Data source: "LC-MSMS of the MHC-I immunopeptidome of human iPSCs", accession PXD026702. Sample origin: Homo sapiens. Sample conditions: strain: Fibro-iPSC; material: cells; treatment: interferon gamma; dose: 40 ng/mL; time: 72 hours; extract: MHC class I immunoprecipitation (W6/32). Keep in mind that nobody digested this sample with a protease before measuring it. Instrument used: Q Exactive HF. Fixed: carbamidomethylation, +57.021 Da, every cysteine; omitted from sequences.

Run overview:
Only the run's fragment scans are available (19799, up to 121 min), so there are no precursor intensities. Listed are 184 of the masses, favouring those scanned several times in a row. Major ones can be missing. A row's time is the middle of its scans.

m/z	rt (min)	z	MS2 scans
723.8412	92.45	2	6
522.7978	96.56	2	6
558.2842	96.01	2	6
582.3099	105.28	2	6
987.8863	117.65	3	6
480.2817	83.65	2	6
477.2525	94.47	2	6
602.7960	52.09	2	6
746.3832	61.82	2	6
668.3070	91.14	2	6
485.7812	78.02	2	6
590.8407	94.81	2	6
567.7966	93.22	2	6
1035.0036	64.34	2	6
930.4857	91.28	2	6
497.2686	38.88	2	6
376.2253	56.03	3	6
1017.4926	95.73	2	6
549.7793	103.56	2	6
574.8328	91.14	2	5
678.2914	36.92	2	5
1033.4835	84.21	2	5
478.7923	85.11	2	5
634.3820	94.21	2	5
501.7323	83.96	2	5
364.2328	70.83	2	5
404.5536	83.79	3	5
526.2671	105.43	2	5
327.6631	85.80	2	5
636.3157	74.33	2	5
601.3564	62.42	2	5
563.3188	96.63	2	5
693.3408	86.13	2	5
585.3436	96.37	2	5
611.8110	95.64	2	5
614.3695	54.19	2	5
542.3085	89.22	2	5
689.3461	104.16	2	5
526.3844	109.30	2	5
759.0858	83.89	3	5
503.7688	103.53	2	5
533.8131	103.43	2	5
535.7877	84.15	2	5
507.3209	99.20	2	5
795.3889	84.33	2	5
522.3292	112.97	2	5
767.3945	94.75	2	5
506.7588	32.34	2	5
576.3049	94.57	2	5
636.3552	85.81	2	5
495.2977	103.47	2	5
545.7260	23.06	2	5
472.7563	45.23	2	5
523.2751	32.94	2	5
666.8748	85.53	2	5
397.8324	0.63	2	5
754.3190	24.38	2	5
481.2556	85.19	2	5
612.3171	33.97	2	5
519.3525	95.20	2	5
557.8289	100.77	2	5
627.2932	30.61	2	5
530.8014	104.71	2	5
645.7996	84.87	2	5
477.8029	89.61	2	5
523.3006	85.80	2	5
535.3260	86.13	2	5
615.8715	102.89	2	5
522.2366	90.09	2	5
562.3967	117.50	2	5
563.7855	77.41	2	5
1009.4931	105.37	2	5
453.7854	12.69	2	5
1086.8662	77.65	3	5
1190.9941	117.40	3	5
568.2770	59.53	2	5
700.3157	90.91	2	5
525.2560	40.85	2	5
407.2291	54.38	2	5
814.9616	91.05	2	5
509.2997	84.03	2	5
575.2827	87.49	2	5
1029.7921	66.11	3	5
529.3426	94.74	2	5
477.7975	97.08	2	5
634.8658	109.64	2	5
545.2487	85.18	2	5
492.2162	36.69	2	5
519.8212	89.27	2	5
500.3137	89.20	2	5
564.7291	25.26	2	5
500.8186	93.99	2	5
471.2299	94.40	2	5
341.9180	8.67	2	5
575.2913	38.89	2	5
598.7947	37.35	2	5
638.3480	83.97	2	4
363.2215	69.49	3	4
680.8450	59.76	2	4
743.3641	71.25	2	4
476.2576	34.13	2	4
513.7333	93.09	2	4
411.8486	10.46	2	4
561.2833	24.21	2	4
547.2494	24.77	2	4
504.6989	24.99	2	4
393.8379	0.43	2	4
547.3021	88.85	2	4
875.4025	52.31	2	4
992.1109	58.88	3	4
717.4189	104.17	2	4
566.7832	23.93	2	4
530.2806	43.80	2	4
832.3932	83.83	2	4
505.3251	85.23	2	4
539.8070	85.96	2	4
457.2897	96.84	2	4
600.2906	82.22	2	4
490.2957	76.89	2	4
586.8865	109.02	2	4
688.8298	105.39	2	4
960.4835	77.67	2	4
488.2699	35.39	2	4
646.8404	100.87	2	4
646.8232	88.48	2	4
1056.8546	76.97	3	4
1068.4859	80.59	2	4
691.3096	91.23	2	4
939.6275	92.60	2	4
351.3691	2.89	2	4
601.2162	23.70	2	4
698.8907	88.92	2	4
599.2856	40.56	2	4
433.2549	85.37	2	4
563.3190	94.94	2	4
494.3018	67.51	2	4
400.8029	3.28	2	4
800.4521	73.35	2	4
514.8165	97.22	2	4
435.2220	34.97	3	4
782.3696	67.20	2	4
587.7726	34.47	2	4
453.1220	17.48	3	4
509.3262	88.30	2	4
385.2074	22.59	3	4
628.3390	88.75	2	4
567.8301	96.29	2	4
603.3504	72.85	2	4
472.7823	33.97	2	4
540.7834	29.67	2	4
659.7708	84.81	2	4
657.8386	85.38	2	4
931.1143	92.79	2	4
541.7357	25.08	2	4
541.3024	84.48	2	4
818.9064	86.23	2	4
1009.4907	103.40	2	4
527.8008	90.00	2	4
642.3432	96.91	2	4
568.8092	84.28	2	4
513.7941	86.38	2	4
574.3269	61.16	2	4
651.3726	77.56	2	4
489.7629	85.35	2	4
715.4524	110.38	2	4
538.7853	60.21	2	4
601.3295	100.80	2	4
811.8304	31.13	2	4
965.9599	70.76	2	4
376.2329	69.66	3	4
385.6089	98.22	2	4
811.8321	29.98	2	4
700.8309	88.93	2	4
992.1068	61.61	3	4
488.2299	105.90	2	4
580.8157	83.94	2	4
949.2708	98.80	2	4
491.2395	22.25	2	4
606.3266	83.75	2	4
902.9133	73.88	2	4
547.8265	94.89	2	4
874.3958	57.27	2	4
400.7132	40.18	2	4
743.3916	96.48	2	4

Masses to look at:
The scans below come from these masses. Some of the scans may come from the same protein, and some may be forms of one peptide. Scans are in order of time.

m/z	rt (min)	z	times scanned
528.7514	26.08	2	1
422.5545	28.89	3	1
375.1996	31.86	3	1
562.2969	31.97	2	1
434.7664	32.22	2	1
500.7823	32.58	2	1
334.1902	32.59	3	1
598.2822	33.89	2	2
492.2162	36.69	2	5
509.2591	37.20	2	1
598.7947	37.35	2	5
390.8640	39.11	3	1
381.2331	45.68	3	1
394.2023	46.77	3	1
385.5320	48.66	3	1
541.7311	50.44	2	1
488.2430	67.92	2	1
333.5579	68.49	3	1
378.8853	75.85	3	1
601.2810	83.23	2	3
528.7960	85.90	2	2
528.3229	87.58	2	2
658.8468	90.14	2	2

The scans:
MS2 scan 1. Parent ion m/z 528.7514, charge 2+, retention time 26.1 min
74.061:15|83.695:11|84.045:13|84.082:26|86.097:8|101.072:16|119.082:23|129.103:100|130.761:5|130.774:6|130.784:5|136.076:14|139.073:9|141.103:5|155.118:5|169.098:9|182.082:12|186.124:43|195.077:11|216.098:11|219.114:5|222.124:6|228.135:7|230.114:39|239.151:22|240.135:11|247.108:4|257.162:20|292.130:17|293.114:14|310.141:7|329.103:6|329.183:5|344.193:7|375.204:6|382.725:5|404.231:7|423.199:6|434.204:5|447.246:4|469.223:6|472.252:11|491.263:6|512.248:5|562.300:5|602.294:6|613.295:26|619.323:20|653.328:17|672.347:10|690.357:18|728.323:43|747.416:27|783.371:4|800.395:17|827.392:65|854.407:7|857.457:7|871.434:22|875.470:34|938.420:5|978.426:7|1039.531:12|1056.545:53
Best candidate: TQVDTSRSY
Posterior probability: 99%
Source protein: Leucine-rich repeat neuronal protein 1 (LRRN1, Q6UXK5)
Assigned peaks: 74.06 (a1) | 84.05 (Imm-Q-NH3) | 101.07 (Imm-Q) | 136.08 (Imm-Y) | 182.08 (y1) | 230.11 (b2) | 329.18 (b3) | 469.22 (y8-H2O^2) | 512.25 (y4) | 613.30 (y5) | 728.32 (y6) | 827.39 (y7) | 938.42 (y8-NH3)
Likely co-fragmented peptide: GKAFSQKQY, 2+, precursor 528.78. Ions: 186.12 (b2) | 257.16 (b3) | 310.14 (y2) | 404.23 (b4) | 491.26 (b5) | 619.32 (b6) | 653.33 (y5) | 747.42 (b7) | 800.40 (y6) | 871.43 (y7) | 875.47 (b8)

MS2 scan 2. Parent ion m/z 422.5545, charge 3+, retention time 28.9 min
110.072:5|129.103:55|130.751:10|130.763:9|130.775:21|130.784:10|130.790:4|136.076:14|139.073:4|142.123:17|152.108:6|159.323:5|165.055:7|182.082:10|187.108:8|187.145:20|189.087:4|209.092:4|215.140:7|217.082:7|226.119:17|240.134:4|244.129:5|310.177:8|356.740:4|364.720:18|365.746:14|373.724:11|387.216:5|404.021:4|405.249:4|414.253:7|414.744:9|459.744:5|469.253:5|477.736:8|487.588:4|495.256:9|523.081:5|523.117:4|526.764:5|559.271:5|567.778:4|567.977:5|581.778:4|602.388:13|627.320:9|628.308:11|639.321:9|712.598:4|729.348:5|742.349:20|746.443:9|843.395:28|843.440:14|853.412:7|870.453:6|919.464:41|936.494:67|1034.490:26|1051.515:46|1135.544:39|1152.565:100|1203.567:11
Best candidate: unassigned

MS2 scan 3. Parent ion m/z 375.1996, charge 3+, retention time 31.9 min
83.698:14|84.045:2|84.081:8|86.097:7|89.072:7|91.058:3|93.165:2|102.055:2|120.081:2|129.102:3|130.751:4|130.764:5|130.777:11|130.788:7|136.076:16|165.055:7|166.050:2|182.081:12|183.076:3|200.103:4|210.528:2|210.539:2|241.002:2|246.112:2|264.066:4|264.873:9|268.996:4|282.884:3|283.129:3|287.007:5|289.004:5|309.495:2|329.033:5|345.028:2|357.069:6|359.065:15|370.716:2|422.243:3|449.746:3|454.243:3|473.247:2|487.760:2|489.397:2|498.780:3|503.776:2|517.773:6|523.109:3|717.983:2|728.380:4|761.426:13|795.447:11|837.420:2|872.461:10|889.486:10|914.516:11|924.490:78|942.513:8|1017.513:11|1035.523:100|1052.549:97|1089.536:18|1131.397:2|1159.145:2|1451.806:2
Best candidate: AQERSRLTY
Posterior probability: 99%
Source protein: Rhophilin-2 (RHPN2, Q8IUC4) (or a close relative)
Assigned peaks: 84.05 (Imm-E-H2O) | 86.10 (Imm-L/I) | 102.06 (Imm-E) | 136.08 (Imm-Y) | 182.08 (y1) | 183.08 (b2-NH3) | 200.10 (b2) | 283.13 (y2) | 517.77 (y8-H2O^2) | 728.38 (b6) | 795.45 (y6) | 914.52 (a8) | 924.49 (y7) | 942.51 (b8) | 1035.52 (y8-NH3) | 1052.55 (y8)

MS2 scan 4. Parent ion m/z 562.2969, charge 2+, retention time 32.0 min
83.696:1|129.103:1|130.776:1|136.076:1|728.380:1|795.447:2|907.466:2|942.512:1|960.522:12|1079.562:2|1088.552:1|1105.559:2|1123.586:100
The same neutral mass as scan 3, at another charge and at about the same time. The peaks in common include scan 3's b6, b8 and y6.
Best candidate: AQERSRLTY
Posterior probability: 90%
Source protein: Rhophilin-2 (RHPN2, Q8IUC4) (or a close relative)
Assigned peaks: 136.08 (Imm-Y) | 728.38 (b6) | 795.45 (y6) | 907.47 (y7-NH3) | 942.51 (b8) | 1123.59 (precursor)

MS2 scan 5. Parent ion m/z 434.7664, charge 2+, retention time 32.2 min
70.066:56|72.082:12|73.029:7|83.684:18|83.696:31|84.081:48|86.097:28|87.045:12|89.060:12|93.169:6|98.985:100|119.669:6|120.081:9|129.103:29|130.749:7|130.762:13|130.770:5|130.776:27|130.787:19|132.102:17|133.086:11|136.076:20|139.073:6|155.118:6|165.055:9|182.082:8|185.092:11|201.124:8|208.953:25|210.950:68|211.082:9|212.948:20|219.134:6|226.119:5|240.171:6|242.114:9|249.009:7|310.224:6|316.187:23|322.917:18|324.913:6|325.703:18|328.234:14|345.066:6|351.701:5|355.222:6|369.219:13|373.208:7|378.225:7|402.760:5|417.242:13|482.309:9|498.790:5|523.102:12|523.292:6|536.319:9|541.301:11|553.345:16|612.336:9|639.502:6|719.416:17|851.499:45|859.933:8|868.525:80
Best candidate: KKAPAGPSL
Posterior probability: 99%
Source protein: HEAT repeat-containing protein 6 (HEATR6, Q6AI08)
Assigned peaks: 70.07 (Imm-P) | 84.08 (Imm-K-NH3) | 86.10 (Imm-L/I) | 132.10 (y1) | 201.12 (y2-H2O) | 219.13 (y2) | 226.12 (PAG internal) | 240.17 (b2-NH3) | 242.11 (GPS internal) | 310.22 (b3-H2O) | 316.19 (y3) | 325.70 (b7^2) | 328.23 (b3) | 369.22 (b8^2) | 373.21 (y4) | 523.29 (y6-H2O) | 536.32 (b6-NH3) | 541.30 (y6) | 553.35 (b6) | 612.34 (y7) | 719.42 (b8-H2O) | 868.53 (precursor)

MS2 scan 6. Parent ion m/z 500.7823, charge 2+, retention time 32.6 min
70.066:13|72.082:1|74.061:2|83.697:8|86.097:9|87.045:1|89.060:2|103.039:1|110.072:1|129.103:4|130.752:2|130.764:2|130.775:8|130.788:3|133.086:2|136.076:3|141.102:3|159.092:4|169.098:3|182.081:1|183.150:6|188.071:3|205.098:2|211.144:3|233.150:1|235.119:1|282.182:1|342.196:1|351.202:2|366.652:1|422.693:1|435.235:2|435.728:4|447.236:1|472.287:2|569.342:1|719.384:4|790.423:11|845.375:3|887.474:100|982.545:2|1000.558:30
Best candidate: LPAGSKKNW
Posterior probability: 99%
Source protein: SIN3-HDAC complex-associated factor (SINHCAF, Q9NP50)
Assigned peaks: 70.07 (Imm-P) | 86.10 (Imm-L/I) | 141.10 (PA-CO internal) | 159.09 (Imm-W) | 169.10 (PA internal) | 183.15 (a2) | 205.10 (y1) | 211.14 (b2) | 282.18 (b3) | 435.24 (y8-H2O^2) | 435.73 (y8-NH3^2) | 447.24 (y3) | 569.34 (PAGSKK internal) | 719.38 (y6) | 790.42 (y7) | 887.47 (y8) | 1000.56 (precursor)

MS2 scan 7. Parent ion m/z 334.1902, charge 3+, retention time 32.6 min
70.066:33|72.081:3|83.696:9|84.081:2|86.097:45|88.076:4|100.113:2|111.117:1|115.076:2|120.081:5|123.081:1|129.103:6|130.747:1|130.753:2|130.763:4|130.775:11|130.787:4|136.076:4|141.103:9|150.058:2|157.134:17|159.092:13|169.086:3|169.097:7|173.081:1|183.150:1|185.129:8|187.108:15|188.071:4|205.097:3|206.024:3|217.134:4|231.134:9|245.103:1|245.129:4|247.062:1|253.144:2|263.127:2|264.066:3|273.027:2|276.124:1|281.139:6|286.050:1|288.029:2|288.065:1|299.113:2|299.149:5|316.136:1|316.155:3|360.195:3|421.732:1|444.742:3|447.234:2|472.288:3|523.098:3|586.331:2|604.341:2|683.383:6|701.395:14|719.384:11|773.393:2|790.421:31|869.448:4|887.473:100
Same neutral mass as scan 6, at another charge and at about the same time. Recurring here: scan 6's y1, y3, y6, y7 and y8.
Best candidate: LPAGSKKNW
Posterior probability: 99%
Source protein: SIN3-HDAC complex-associated factor (SINHCAF, Q9NP50)
Assigned peaks: 70.07 (Imm-P) | 84.08 (Imm-K-NH3) | 86.10 (Imm-L/I) | 141.10 (PA-CO internal) | 159.09 (Imm-W) | 169.10 (PA internal) | 183.15 (a2) | 205.10 (y1) | 360.20 (y6^2) | 447.23 (y3) | 719.38 (y6) | 773.39 (y7-NH3) | 790.42 (y7) | 887.47 (y8)

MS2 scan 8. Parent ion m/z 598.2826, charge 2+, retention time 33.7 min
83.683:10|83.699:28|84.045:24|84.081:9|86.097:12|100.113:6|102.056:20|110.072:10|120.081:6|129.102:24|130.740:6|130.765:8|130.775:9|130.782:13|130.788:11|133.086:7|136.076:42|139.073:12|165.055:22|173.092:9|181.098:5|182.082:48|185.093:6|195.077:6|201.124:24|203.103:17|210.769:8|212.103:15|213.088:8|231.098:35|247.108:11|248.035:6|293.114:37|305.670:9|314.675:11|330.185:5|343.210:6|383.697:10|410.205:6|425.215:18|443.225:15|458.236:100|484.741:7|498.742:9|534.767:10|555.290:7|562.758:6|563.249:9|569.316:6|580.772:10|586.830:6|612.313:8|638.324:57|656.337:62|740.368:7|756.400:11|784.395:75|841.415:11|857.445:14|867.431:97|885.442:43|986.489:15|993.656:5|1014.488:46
Best candidate: RSVDPTQTEY
Posterior probability: 99%
Source protein: Cold shock domain-containing protein E1 (CSDE1, O75534)
Assigned peaks: 84.05 (Imm-E-H2O) | 102.06 (Imm-E) | 136.08 (Imm-Y) | 182.08 (y1) | 185.09 (DP-CO internal) | 203.10 (TE-CO internal) | 213.09 (DP internal) | 231.10 (TE internal) | 293.11 (y2-H2O) | 343.21 (b3) | 383.70 (b7-H2O^2) | 443.23 (b8^2) | 458.24 (b4) | 498.74 (b9-H2O^2) | 555.29 (b5) | 638.32 (b6-H2O) | 656.34 (b6) | 756.40 (a7) | 784.40 (b7) | 857.45 (a8) | 867.43 (b8-H2O) | 885.44 (b8) | 986.49 (a9) | 1014.49 (b9)

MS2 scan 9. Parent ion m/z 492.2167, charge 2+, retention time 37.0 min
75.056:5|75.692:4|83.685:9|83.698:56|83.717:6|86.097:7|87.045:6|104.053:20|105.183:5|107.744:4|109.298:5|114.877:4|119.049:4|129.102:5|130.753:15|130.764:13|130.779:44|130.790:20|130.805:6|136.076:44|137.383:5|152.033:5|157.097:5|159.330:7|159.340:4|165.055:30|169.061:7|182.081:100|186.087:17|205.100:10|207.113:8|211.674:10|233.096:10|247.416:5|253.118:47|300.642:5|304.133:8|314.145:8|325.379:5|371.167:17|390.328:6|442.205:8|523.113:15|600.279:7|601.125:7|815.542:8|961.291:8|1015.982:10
Best candidate: GQNAQTMAY
Posterior probability: 99%
Source protein: Cold shock domain-containing protein E1 (CSDE1, O75534)
Assigned peaks: 104.05 (Imm-M) | 136.08 (Imm-Y) | 169.06 (b2-NH3) | 182.08 (y1) | 186.09 (b2) | 253.12 (y2) | 304.13 (TMA internal) | 314.15 (QNA internal) | 371.17 (b4) | 442.21 (QNAQ internal) | 600.28 (b6)

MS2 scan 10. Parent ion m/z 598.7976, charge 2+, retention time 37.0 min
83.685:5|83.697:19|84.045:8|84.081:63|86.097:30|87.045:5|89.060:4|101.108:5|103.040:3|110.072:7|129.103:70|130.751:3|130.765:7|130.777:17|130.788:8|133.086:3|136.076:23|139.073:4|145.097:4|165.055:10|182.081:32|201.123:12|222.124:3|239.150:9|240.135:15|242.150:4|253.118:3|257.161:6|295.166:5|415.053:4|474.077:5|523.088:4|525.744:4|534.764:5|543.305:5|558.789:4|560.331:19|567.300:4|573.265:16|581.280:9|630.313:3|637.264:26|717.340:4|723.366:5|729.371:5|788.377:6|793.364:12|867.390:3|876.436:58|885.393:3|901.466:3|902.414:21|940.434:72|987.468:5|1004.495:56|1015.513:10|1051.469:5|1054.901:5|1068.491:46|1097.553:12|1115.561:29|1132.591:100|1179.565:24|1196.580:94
Best candidate: KQFRPPM[Oxidation]GGY
Posterior probability: 99%
Source protein: ADP-sugar pyrophosphatase (NUDT5, Q9UKK9)
Assigned peaks: 84.05 (Imm-Q-NH3) | 84.08 (Imm-K-NH3) | 101.11 (a1) | 136.08 (Imm-Y) | 182.08 (y1) | 239.15 (b2-H2O) | 240.14 (b2-NH3) | 257.16 (b2) | 543.31 (b4-NH3) | 560.33 (b4) | 573.27 (y6-CH4SO) | 637.26 (y6) | 729.37 (y7-CH4SO) | 793.36 (y7) | 876.44 (y8-CH4SO) | 901.47 (b7) | 940.43 (y8) | 1004.50 (y9-CH4SO) | 1015.51 (b9) | 1051.47 (y9-NH3) | 1068.49 (y9) | 1196.58 (precursor)

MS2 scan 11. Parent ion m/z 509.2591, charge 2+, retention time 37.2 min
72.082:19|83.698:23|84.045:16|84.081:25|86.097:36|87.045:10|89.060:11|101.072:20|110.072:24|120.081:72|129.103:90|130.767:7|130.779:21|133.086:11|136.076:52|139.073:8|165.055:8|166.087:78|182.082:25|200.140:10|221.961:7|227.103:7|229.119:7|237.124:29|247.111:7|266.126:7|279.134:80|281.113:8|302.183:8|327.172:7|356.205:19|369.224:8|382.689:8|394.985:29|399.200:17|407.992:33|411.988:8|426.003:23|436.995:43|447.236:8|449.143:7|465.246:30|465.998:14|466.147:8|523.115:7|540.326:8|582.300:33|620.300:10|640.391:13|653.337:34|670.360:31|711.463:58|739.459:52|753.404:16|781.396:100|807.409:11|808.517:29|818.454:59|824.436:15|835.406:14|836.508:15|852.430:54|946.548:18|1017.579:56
Best candidate: AQRPEAQAF
Posterior probability: 98%
Source protein: Cerebral cavernous malformations 2 protein-like (CCM2L, Q9NUG4)
Assigned peaks: 84.05 (Imm-E-H2O) | 101.07 (Imm-Q) | 120.08 (Imm-F) | 166.09 (y1) | 237.12 (y2) | 327.17 (b6^2) | 356.21 (b3) | 382.69 (b7-NH3^2) | 582.30 (b5) | 653.34 (b6) | 753.40 (a7) | 781.40 (b7) | 824.44 (a8) | 835.41 (b8-NH3) | 852.43 (b8)

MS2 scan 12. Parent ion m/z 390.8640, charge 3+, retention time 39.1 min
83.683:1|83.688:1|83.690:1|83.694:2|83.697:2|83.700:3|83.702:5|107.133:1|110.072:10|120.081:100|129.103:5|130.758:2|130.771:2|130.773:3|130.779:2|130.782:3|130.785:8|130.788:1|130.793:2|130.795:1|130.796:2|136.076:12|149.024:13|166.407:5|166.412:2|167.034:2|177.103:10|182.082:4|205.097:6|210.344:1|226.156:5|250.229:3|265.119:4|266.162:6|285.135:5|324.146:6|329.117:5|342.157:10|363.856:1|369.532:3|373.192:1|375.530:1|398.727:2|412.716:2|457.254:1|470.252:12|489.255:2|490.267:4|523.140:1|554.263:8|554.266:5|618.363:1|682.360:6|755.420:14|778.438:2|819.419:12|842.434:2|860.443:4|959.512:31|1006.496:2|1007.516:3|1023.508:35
Best candidate: FGFHKPKM[Oxidation]Y
Posterior probability: 99%
Source protein: SIN3-HDAC complex-associated factor (SINHCAF, Q9NP50)
Assigned peaks: 110.07 (Imm-H) | 120.08 (Imm-F) | 136.08 (Imm-Y) | 177.10 (a2) | 182.08 (y1) | 205.10 (b2) | 226.16 (KP internal) | 265.12 (y2-CH4SO) | 266.16 (HK internal) | 285.14 (FH internal) | 329.12 (y2) | 342.16 (GFH internal) | 369.53 (precursor-CH4SO^3) | 373.19 (PKM[Oxidation] internal) | 470.25 (GFHK internal) | 490.27 (y4-CH4SO) | 554.26 (y4) | 618.36 (y5-CH4SO) | 682.36 (y5) | 755.42 (y6-CH4SO) | 819.42 (y6) | 959.51 (y8-CH4SO) | 1023.51 (y8)

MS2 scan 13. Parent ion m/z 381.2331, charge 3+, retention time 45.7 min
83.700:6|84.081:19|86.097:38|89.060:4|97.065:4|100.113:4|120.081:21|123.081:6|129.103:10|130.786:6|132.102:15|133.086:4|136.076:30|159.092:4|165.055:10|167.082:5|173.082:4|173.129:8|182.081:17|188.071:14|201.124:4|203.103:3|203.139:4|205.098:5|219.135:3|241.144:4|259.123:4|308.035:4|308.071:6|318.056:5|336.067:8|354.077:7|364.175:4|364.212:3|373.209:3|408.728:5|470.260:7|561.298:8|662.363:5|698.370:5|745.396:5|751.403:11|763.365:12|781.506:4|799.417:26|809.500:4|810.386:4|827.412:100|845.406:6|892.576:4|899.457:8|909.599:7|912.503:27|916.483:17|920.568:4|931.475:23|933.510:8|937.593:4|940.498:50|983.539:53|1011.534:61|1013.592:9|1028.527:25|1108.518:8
Best candidate: no reliable match

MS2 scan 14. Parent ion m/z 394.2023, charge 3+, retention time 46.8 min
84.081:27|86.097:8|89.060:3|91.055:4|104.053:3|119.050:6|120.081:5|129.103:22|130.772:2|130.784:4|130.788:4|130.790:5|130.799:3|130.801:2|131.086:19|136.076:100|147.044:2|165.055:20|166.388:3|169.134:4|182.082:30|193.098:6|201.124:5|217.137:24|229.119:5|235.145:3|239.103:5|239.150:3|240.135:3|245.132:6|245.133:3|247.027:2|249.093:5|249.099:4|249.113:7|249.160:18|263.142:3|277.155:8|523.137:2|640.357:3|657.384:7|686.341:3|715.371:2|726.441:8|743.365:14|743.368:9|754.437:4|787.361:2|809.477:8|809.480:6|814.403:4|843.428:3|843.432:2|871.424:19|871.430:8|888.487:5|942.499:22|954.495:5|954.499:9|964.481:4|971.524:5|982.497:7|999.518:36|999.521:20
Best candidate: KQFRPPMGGY
Posterior probability: 90%
Source protein: ADP-sugar pyrophosphatase (NUDT5, Q9UKK9)
Assigned peaks: 84.08 (Imm-K-NH3) | 104.05 (Imm-M) | 120.08 (b2-H2O^2) | 136.08 (Imm-Y) | 182.08 (y1) | 239.10 (y2) | 239.15 (b2-H2O) | 240.14 (b2-NH3) | 640.36 (b5-NH3) | 657.38 (b5) | 726.44 (a6) | 754.44 (b6) | 942.50 (b8) | 971.52 (a9) | 982.50 (b9-NH3) | 999.52 (b9)

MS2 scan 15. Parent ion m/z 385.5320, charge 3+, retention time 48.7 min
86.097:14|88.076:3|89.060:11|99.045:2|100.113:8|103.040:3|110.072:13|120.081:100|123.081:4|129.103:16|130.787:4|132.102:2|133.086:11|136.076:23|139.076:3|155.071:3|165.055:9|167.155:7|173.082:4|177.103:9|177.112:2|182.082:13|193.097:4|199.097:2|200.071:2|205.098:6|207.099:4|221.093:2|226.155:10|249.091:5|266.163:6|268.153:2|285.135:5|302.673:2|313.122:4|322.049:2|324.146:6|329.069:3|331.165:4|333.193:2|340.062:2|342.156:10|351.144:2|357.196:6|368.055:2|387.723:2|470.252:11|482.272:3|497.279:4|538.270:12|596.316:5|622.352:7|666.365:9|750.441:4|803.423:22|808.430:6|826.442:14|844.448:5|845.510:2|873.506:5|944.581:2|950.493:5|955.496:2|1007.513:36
Compared with scan 12, the neutral mass is about 16.00 Da lighter. Recurring here: that scan's b2 and y1. Shifted by that mass: that scan's y2 to 313.12, y4 to 538.27, y5 to 666.37, y6 to 803.42, y8 to 1007.51.
Best candidate: FGFHKPKMY
Posterior probability: 99%
Source protein: SIN3-HDAC complex-associated factor (SINHCAF, Q9NP50)
Assigned peaks: 110.07 (Imm-H) | 120.08 (Imm-F) | 136.08 (Imm-Y) | 177.10 (a2) | 182.08 (y1) | 205.10 (b2) | 226.16 (KP internal) | 266.16 (HK internal) | 285.14 (FH internal) | 313.12 (y2) | 342.16 (GFH internal) | 357.20 (PKM internal) | 470.25 (GFHK internal) | 538.27 (y4) | 666.37 (y5) | 803.42 (y6) | 950.49 (y7) | 955.50 (b8-H2O) | 1007.51 (y8)

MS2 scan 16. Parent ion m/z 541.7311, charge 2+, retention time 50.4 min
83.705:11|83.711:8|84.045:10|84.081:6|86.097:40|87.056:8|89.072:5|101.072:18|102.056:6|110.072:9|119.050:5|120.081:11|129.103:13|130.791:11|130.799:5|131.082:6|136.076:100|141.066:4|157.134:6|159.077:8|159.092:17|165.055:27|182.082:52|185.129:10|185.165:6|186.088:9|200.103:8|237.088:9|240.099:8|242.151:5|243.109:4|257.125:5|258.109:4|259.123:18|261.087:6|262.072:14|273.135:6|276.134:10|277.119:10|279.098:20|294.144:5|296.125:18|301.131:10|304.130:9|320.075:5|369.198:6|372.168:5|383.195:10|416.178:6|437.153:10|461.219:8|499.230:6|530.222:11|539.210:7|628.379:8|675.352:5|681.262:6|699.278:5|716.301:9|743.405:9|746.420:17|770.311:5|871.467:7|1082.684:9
Best candidate: ASEQNWANY
Posterior probability: 99%
Source protein: Gap junction alpha-1 protein (GJA1, P17302)
Assigned peaks: 84.05 (Imm-E-H2O) | 87.06 (Imm-N) | 101.07 (Imm-Q) | 102.06 (Imm-E) | 131.08 (a2) | 136.08 (Imm-Y) | 141.07 (b2-H2O) | 159.08 (b2) | 159.09 (Imm-W) | 182.08 (y1) | 279.10 (y2-NH3) | 296.13 (y2) | 372.17 (NWA internal) | 416.18 (b4) | 530.22 (b5) | 699.28 (b6-NH3) | 716.30 (b6) | 770.31 (b7-NH3)

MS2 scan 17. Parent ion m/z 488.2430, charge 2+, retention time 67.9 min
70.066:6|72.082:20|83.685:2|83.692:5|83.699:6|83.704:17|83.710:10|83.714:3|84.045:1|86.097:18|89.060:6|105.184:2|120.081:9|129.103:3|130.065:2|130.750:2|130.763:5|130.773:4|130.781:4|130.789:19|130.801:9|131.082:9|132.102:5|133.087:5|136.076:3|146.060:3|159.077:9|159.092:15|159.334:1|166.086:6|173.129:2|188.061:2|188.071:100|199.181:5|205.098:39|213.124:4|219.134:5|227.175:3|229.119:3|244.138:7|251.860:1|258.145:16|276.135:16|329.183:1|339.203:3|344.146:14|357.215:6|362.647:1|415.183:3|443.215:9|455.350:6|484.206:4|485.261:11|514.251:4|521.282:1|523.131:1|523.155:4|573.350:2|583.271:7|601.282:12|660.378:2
Best candidate: SAVVEDVAW
Posterior probability: 99%
Source protein: Histone-binding protein RBBP7 (RBBP7, Q16576)
Assigned peaks: 72.08 (Imm-V) | 84.05 (Imm-E-H2O) | 131.08 (a2) | 159.08 (b2) | 159.09 (Imm-W) | 205.10 (y1) | 258.15 (b3) | 276.14 (y2) | 339.20 (b4-H2O) | 344.15 (VED internal) | 357.22 (b4) | 415.18 (EDVA internal) | 443.22 (VVED internal) | 583.27 (b6-H2O) | 601.28 (b6)

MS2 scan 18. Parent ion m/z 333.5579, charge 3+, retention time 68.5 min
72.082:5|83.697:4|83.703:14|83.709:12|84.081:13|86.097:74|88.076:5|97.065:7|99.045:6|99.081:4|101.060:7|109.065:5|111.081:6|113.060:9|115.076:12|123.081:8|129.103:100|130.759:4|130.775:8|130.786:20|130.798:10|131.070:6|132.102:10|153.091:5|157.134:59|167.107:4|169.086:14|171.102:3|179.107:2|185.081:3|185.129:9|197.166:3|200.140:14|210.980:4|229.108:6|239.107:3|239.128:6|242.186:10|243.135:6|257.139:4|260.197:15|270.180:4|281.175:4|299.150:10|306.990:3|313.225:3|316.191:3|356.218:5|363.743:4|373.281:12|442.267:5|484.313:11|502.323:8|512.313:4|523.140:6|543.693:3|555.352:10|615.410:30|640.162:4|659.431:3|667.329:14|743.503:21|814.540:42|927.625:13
Best candidate: ALAKIEIKL
Posterior probability: 99%
Source protein: Putative cytochrome b-c1 complex subunit Rieske-like protein 1 (UQCRFS1P1, P0C7P4) (or a close relative)
Assigned peaks: 84.08 (Imm-K-NH3) | 86.10 (Imm-L/I) | 132.10 (y1) | 157.13 (a2) | 185.13 (b2) | 200.14 (AK internal) | 242.19 (y2-H2O) | 243.14 (IE internal) | 260.20 (y2) | 313.23 (LAK internal) | 356.22 (IEI internal) | 363.74 (y6-NH3^2) | 373.28 (y3) | 442.27 (AKIE internal) | 484.31 (y4-H2O) | 502.32 (y4) | 615.41 (y5) | 743.50 (y6) | 814.54 (y7) | 927.63 (y8)

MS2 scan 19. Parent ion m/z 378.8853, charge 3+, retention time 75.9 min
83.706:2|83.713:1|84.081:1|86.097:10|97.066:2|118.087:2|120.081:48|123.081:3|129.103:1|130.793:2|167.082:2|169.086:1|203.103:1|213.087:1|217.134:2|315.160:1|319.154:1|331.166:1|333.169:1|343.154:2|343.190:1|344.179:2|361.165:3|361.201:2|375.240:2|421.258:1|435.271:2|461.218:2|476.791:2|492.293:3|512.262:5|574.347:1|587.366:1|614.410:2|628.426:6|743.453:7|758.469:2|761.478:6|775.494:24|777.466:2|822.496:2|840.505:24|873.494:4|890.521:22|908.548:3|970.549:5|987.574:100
Best candidate: EPFRLGIRF
Posterior probability: 85%
Source protein: Acylamino-acid-releasing enzyme (APEH, P13798)
Assigned peaks: 86.10 (Imm-L/I) | 120.08 (Imm-F) | 435.27 (y3) | 492.29 (y4) | 512.26 (b4-H2O) | 761.48 (y6) | 908.55 (y7)

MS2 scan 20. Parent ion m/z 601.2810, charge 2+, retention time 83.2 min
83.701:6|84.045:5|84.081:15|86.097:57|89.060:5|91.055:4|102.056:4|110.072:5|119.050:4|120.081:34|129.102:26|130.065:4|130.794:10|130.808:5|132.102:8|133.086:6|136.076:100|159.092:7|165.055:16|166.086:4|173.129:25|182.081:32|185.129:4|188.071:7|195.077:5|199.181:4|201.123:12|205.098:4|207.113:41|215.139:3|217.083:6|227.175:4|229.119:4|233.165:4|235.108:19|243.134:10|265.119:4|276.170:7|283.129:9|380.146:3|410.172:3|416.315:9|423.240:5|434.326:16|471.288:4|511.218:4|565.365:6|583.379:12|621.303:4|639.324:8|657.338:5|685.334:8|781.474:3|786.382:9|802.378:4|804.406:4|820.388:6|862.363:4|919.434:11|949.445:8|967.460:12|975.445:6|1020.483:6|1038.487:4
Best candidate: YAFKFFDTY
Posterior probability: 99%
Source protein: Fanconi anemia group D2 protein (FANCD2, Q9BXW9)
Assigned peaks: 84.08 (Imm-K-NH3) | 120.08 (Imm-F) | 136.08 (Imm-Y) | 182.08 (y1) | 207.11 (a2) | 217.08 (DT internal) | 235.11 (b2) | 265.12 (y2-H2O) | 276.17 (FK internal) | 283.13 (y2) | 380.15 (y3-H2O) | 410.17 (FFD internal) | 423.24 (FKF internal) | 511.22 (FFDT internal) | 639.32 (b5-H2O) | 657.34 (b5) | 802.38 (y6-H2O) | 804.41 (b6) | 820.39 (y6) | 919.43 (b7) | 949.45 (y7-H2O) | 967.46 (y7) | 1020.48 (b8) | 1038.49 (y8)

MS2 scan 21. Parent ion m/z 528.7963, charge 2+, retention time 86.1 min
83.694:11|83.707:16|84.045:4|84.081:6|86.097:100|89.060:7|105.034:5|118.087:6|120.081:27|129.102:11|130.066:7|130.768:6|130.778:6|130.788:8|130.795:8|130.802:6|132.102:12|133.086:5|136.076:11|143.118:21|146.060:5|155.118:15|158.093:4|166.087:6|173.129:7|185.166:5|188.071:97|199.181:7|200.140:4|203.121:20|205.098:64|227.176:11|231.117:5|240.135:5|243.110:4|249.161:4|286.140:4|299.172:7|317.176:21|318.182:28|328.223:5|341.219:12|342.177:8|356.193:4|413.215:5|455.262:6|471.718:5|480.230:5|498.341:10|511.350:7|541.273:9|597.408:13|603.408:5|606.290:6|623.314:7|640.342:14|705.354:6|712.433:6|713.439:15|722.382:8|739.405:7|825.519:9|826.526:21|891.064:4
Best candidate: NALNQVVLW
Posterior probability: 99%
Source protein: Signal peptidase complex subunit 3 (SPCS3, P61009)
Assigned peaks: 84.05 (Imm-Q-NH3) | 86.10 (Imm-L/I) | 158.09 (a2) | 205.10 (y1) | 299.17 (b3) | 318.18 (y2) | 342.18 (NQV internal) | 356.19 (LNQ internal) | 413.22 (b4) | 455.26 (LNQV internal) | 541.27 (b5) | 623.31 (b6-NH3) | 640.34 (b6) | 722.38 (b7-NH3) | 739.41 (b7)
Likely co-fragmented peptide: VMLDVPIRL, 2+, precursor 528.32. Ions: 132.10 (y1) | 231.12 (b2) | 498.34 (y4) | 597.41 (y5) | 712.43 (y6) | 825.52 (y7)

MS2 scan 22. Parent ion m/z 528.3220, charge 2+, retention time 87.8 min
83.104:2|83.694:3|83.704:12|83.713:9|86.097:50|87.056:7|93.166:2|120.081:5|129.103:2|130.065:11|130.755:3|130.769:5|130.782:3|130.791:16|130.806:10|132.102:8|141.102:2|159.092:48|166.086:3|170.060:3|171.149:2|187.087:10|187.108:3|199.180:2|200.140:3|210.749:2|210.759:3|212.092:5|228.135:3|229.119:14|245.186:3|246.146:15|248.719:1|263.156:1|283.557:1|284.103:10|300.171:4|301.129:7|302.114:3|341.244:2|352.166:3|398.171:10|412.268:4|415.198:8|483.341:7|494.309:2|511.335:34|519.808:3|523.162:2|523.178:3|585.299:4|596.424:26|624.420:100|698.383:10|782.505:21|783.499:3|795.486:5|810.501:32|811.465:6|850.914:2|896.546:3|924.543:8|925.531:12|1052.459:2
Best candidate: RLAAVLWNL
Posterior probability: 99%
Source protein: Adhesion G protein-coupled receptor L1 (ADGRL1, O94910)
Assigned peaks: 86.10 (Imm-L/I) | 87.06 (Imm-N) | 132.10 (y1) | 159.09 (Imm-W) | 228.14 (y2-H2O) | 229.12 (y2-NH3) | 246.15 (y2) | 300.17 (LW internal) | 301.13 (WN internal) | 412.27 (b4) | 415.20 (y3-NH3) | 483.34 (a5) | 494.31 (b5-NH3) | 511.34 (b5) | 519.81 (precursor-NH3^2) | 596.42 (a6) | 624.42 (b6) | 698.38 (y6-NH3) | 782.51 (a7) | 810.50 (b7) | 896.55 (a8) | 924.54 (b8)

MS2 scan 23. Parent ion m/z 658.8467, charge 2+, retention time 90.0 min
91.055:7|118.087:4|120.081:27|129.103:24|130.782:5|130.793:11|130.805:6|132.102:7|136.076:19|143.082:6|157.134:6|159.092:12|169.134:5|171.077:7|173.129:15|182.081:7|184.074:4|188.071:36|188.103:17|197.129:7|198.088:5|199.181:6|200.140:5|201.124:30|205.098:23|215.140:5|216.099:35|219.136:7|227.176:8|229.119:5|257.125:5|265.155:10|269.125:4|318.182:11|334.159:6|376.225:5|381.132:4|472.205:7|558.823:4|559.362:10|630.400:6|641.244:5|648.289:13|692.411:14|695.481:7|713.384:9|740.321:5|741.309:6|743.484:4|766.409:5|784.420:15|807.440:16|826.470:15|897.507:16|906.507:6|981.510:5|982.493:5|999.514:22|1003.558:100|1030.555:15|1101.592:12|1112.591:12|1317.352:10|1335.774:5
Best candidate: NTAGDDLAKLLW
Posterior probability: 99%
Source protein: Serine/threonine-protein kinase mTOR (MTOR, P42345)
Assigned peaks: 159.09 (Imm-W) | 188.10 (a2) | 198.09 (b2-H2O) | 205.10 (y1) | 216.10 (b2) | 269.13 (b3-H2O) | 318.18 (y2) | 559.36 (y4) | 630.40 (y5) | 740.32 (b8-H2O) | 741.31 (b8-NH3) | 743.48 (y6) | 981.51 (b10-H2O) | 982.49 (b10-NH3) | 999.51 (b10) | 1030.56 (y9) | 1101.59 (y10) | 1112.59 (b11)
Likely co-fragmented peptide: SLLPVDIRQYL, 2+, precursor 658.88. Ions: 132.10 (y1) | 201.12 (b2) | 692.41 (y5) | 807.44 (y6) | 906.51 (y7) | 1003.56 (y8)

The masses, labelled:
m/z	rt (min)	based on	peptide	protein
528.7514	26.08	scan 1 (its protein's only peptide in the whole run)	TQVDTSRSY	LRRN1 (rests on one peptide)
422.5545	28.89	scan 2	unlabelled	-
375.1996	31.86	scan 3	AQERSRLTY	RHPN2 (or a close relative)
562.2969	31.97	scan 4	AQERSRLTY	RHPN2 (or a close relative)
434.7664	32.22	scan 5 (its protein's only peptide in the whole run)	KKAPAGPSL	HEATR6 (rests on one peptide)
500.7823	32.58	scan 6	LPAGSKKNW	SINHCAF
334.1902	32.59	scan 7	LPAGSKKNW	SINHCAF
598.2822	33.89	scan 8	RSVDPTQTEY	CSDE1
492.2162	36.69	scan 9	GQNAQTMAY	CSDE1
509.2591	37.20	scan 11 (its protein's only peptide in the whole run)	AQRPEAQAF	CCM2L (rests on one peptide)
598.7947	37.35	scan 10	KQFRPPM[Oxidation]GGY	NUDT5
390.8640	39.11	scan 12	FGFHKPKM[Oxidation]Y	SINHCAF
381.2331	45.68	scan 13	unlabelled	-
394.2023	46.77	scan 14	KQFRPPMGGY	NUDT5
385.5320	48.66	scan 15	FGFHKPKMY	SINHCAF
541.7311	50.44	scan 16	ASEQNWANY	GJA1
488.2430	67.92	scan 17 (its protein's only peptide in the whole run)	SAVVEDVAW	RBBP7 (rests on one peptide)
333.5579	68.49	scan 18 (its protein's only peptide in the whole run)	ALAKIEIKL	UQCRFS1P1 (or a close relative) (rests on one peptide)
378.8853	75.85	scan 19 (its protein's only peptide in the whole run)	EPFRLGIRF	APEH (rests on one peptide)
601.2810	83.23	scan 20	YAFKFFDTY	FANCD2
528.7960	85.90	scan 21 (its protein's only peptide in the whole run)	NALNQVVLW	SPCS3 (rests on one peptide)
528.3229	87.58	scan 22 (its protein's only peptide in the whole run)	RLAAVLWNL	ADGRL1 (rests on one peptide)
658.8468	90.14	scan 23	NTAGDDLAKLLW	MTOR

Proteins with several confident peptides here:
- Scans 6, 7, 12 and 15: 2 peptides of SIN3-HDAC complex-associated factor (SINHCAF, Q9NP50). These scans cover residues 2-10 and 66-74 of its 221 residues.
- Scans 8 and 9: 2 peptides of Cold shock domain-containing protein E1 (CSDE1, O75534). These scans cover residues 606-615 and 660-668 of its 798 residues.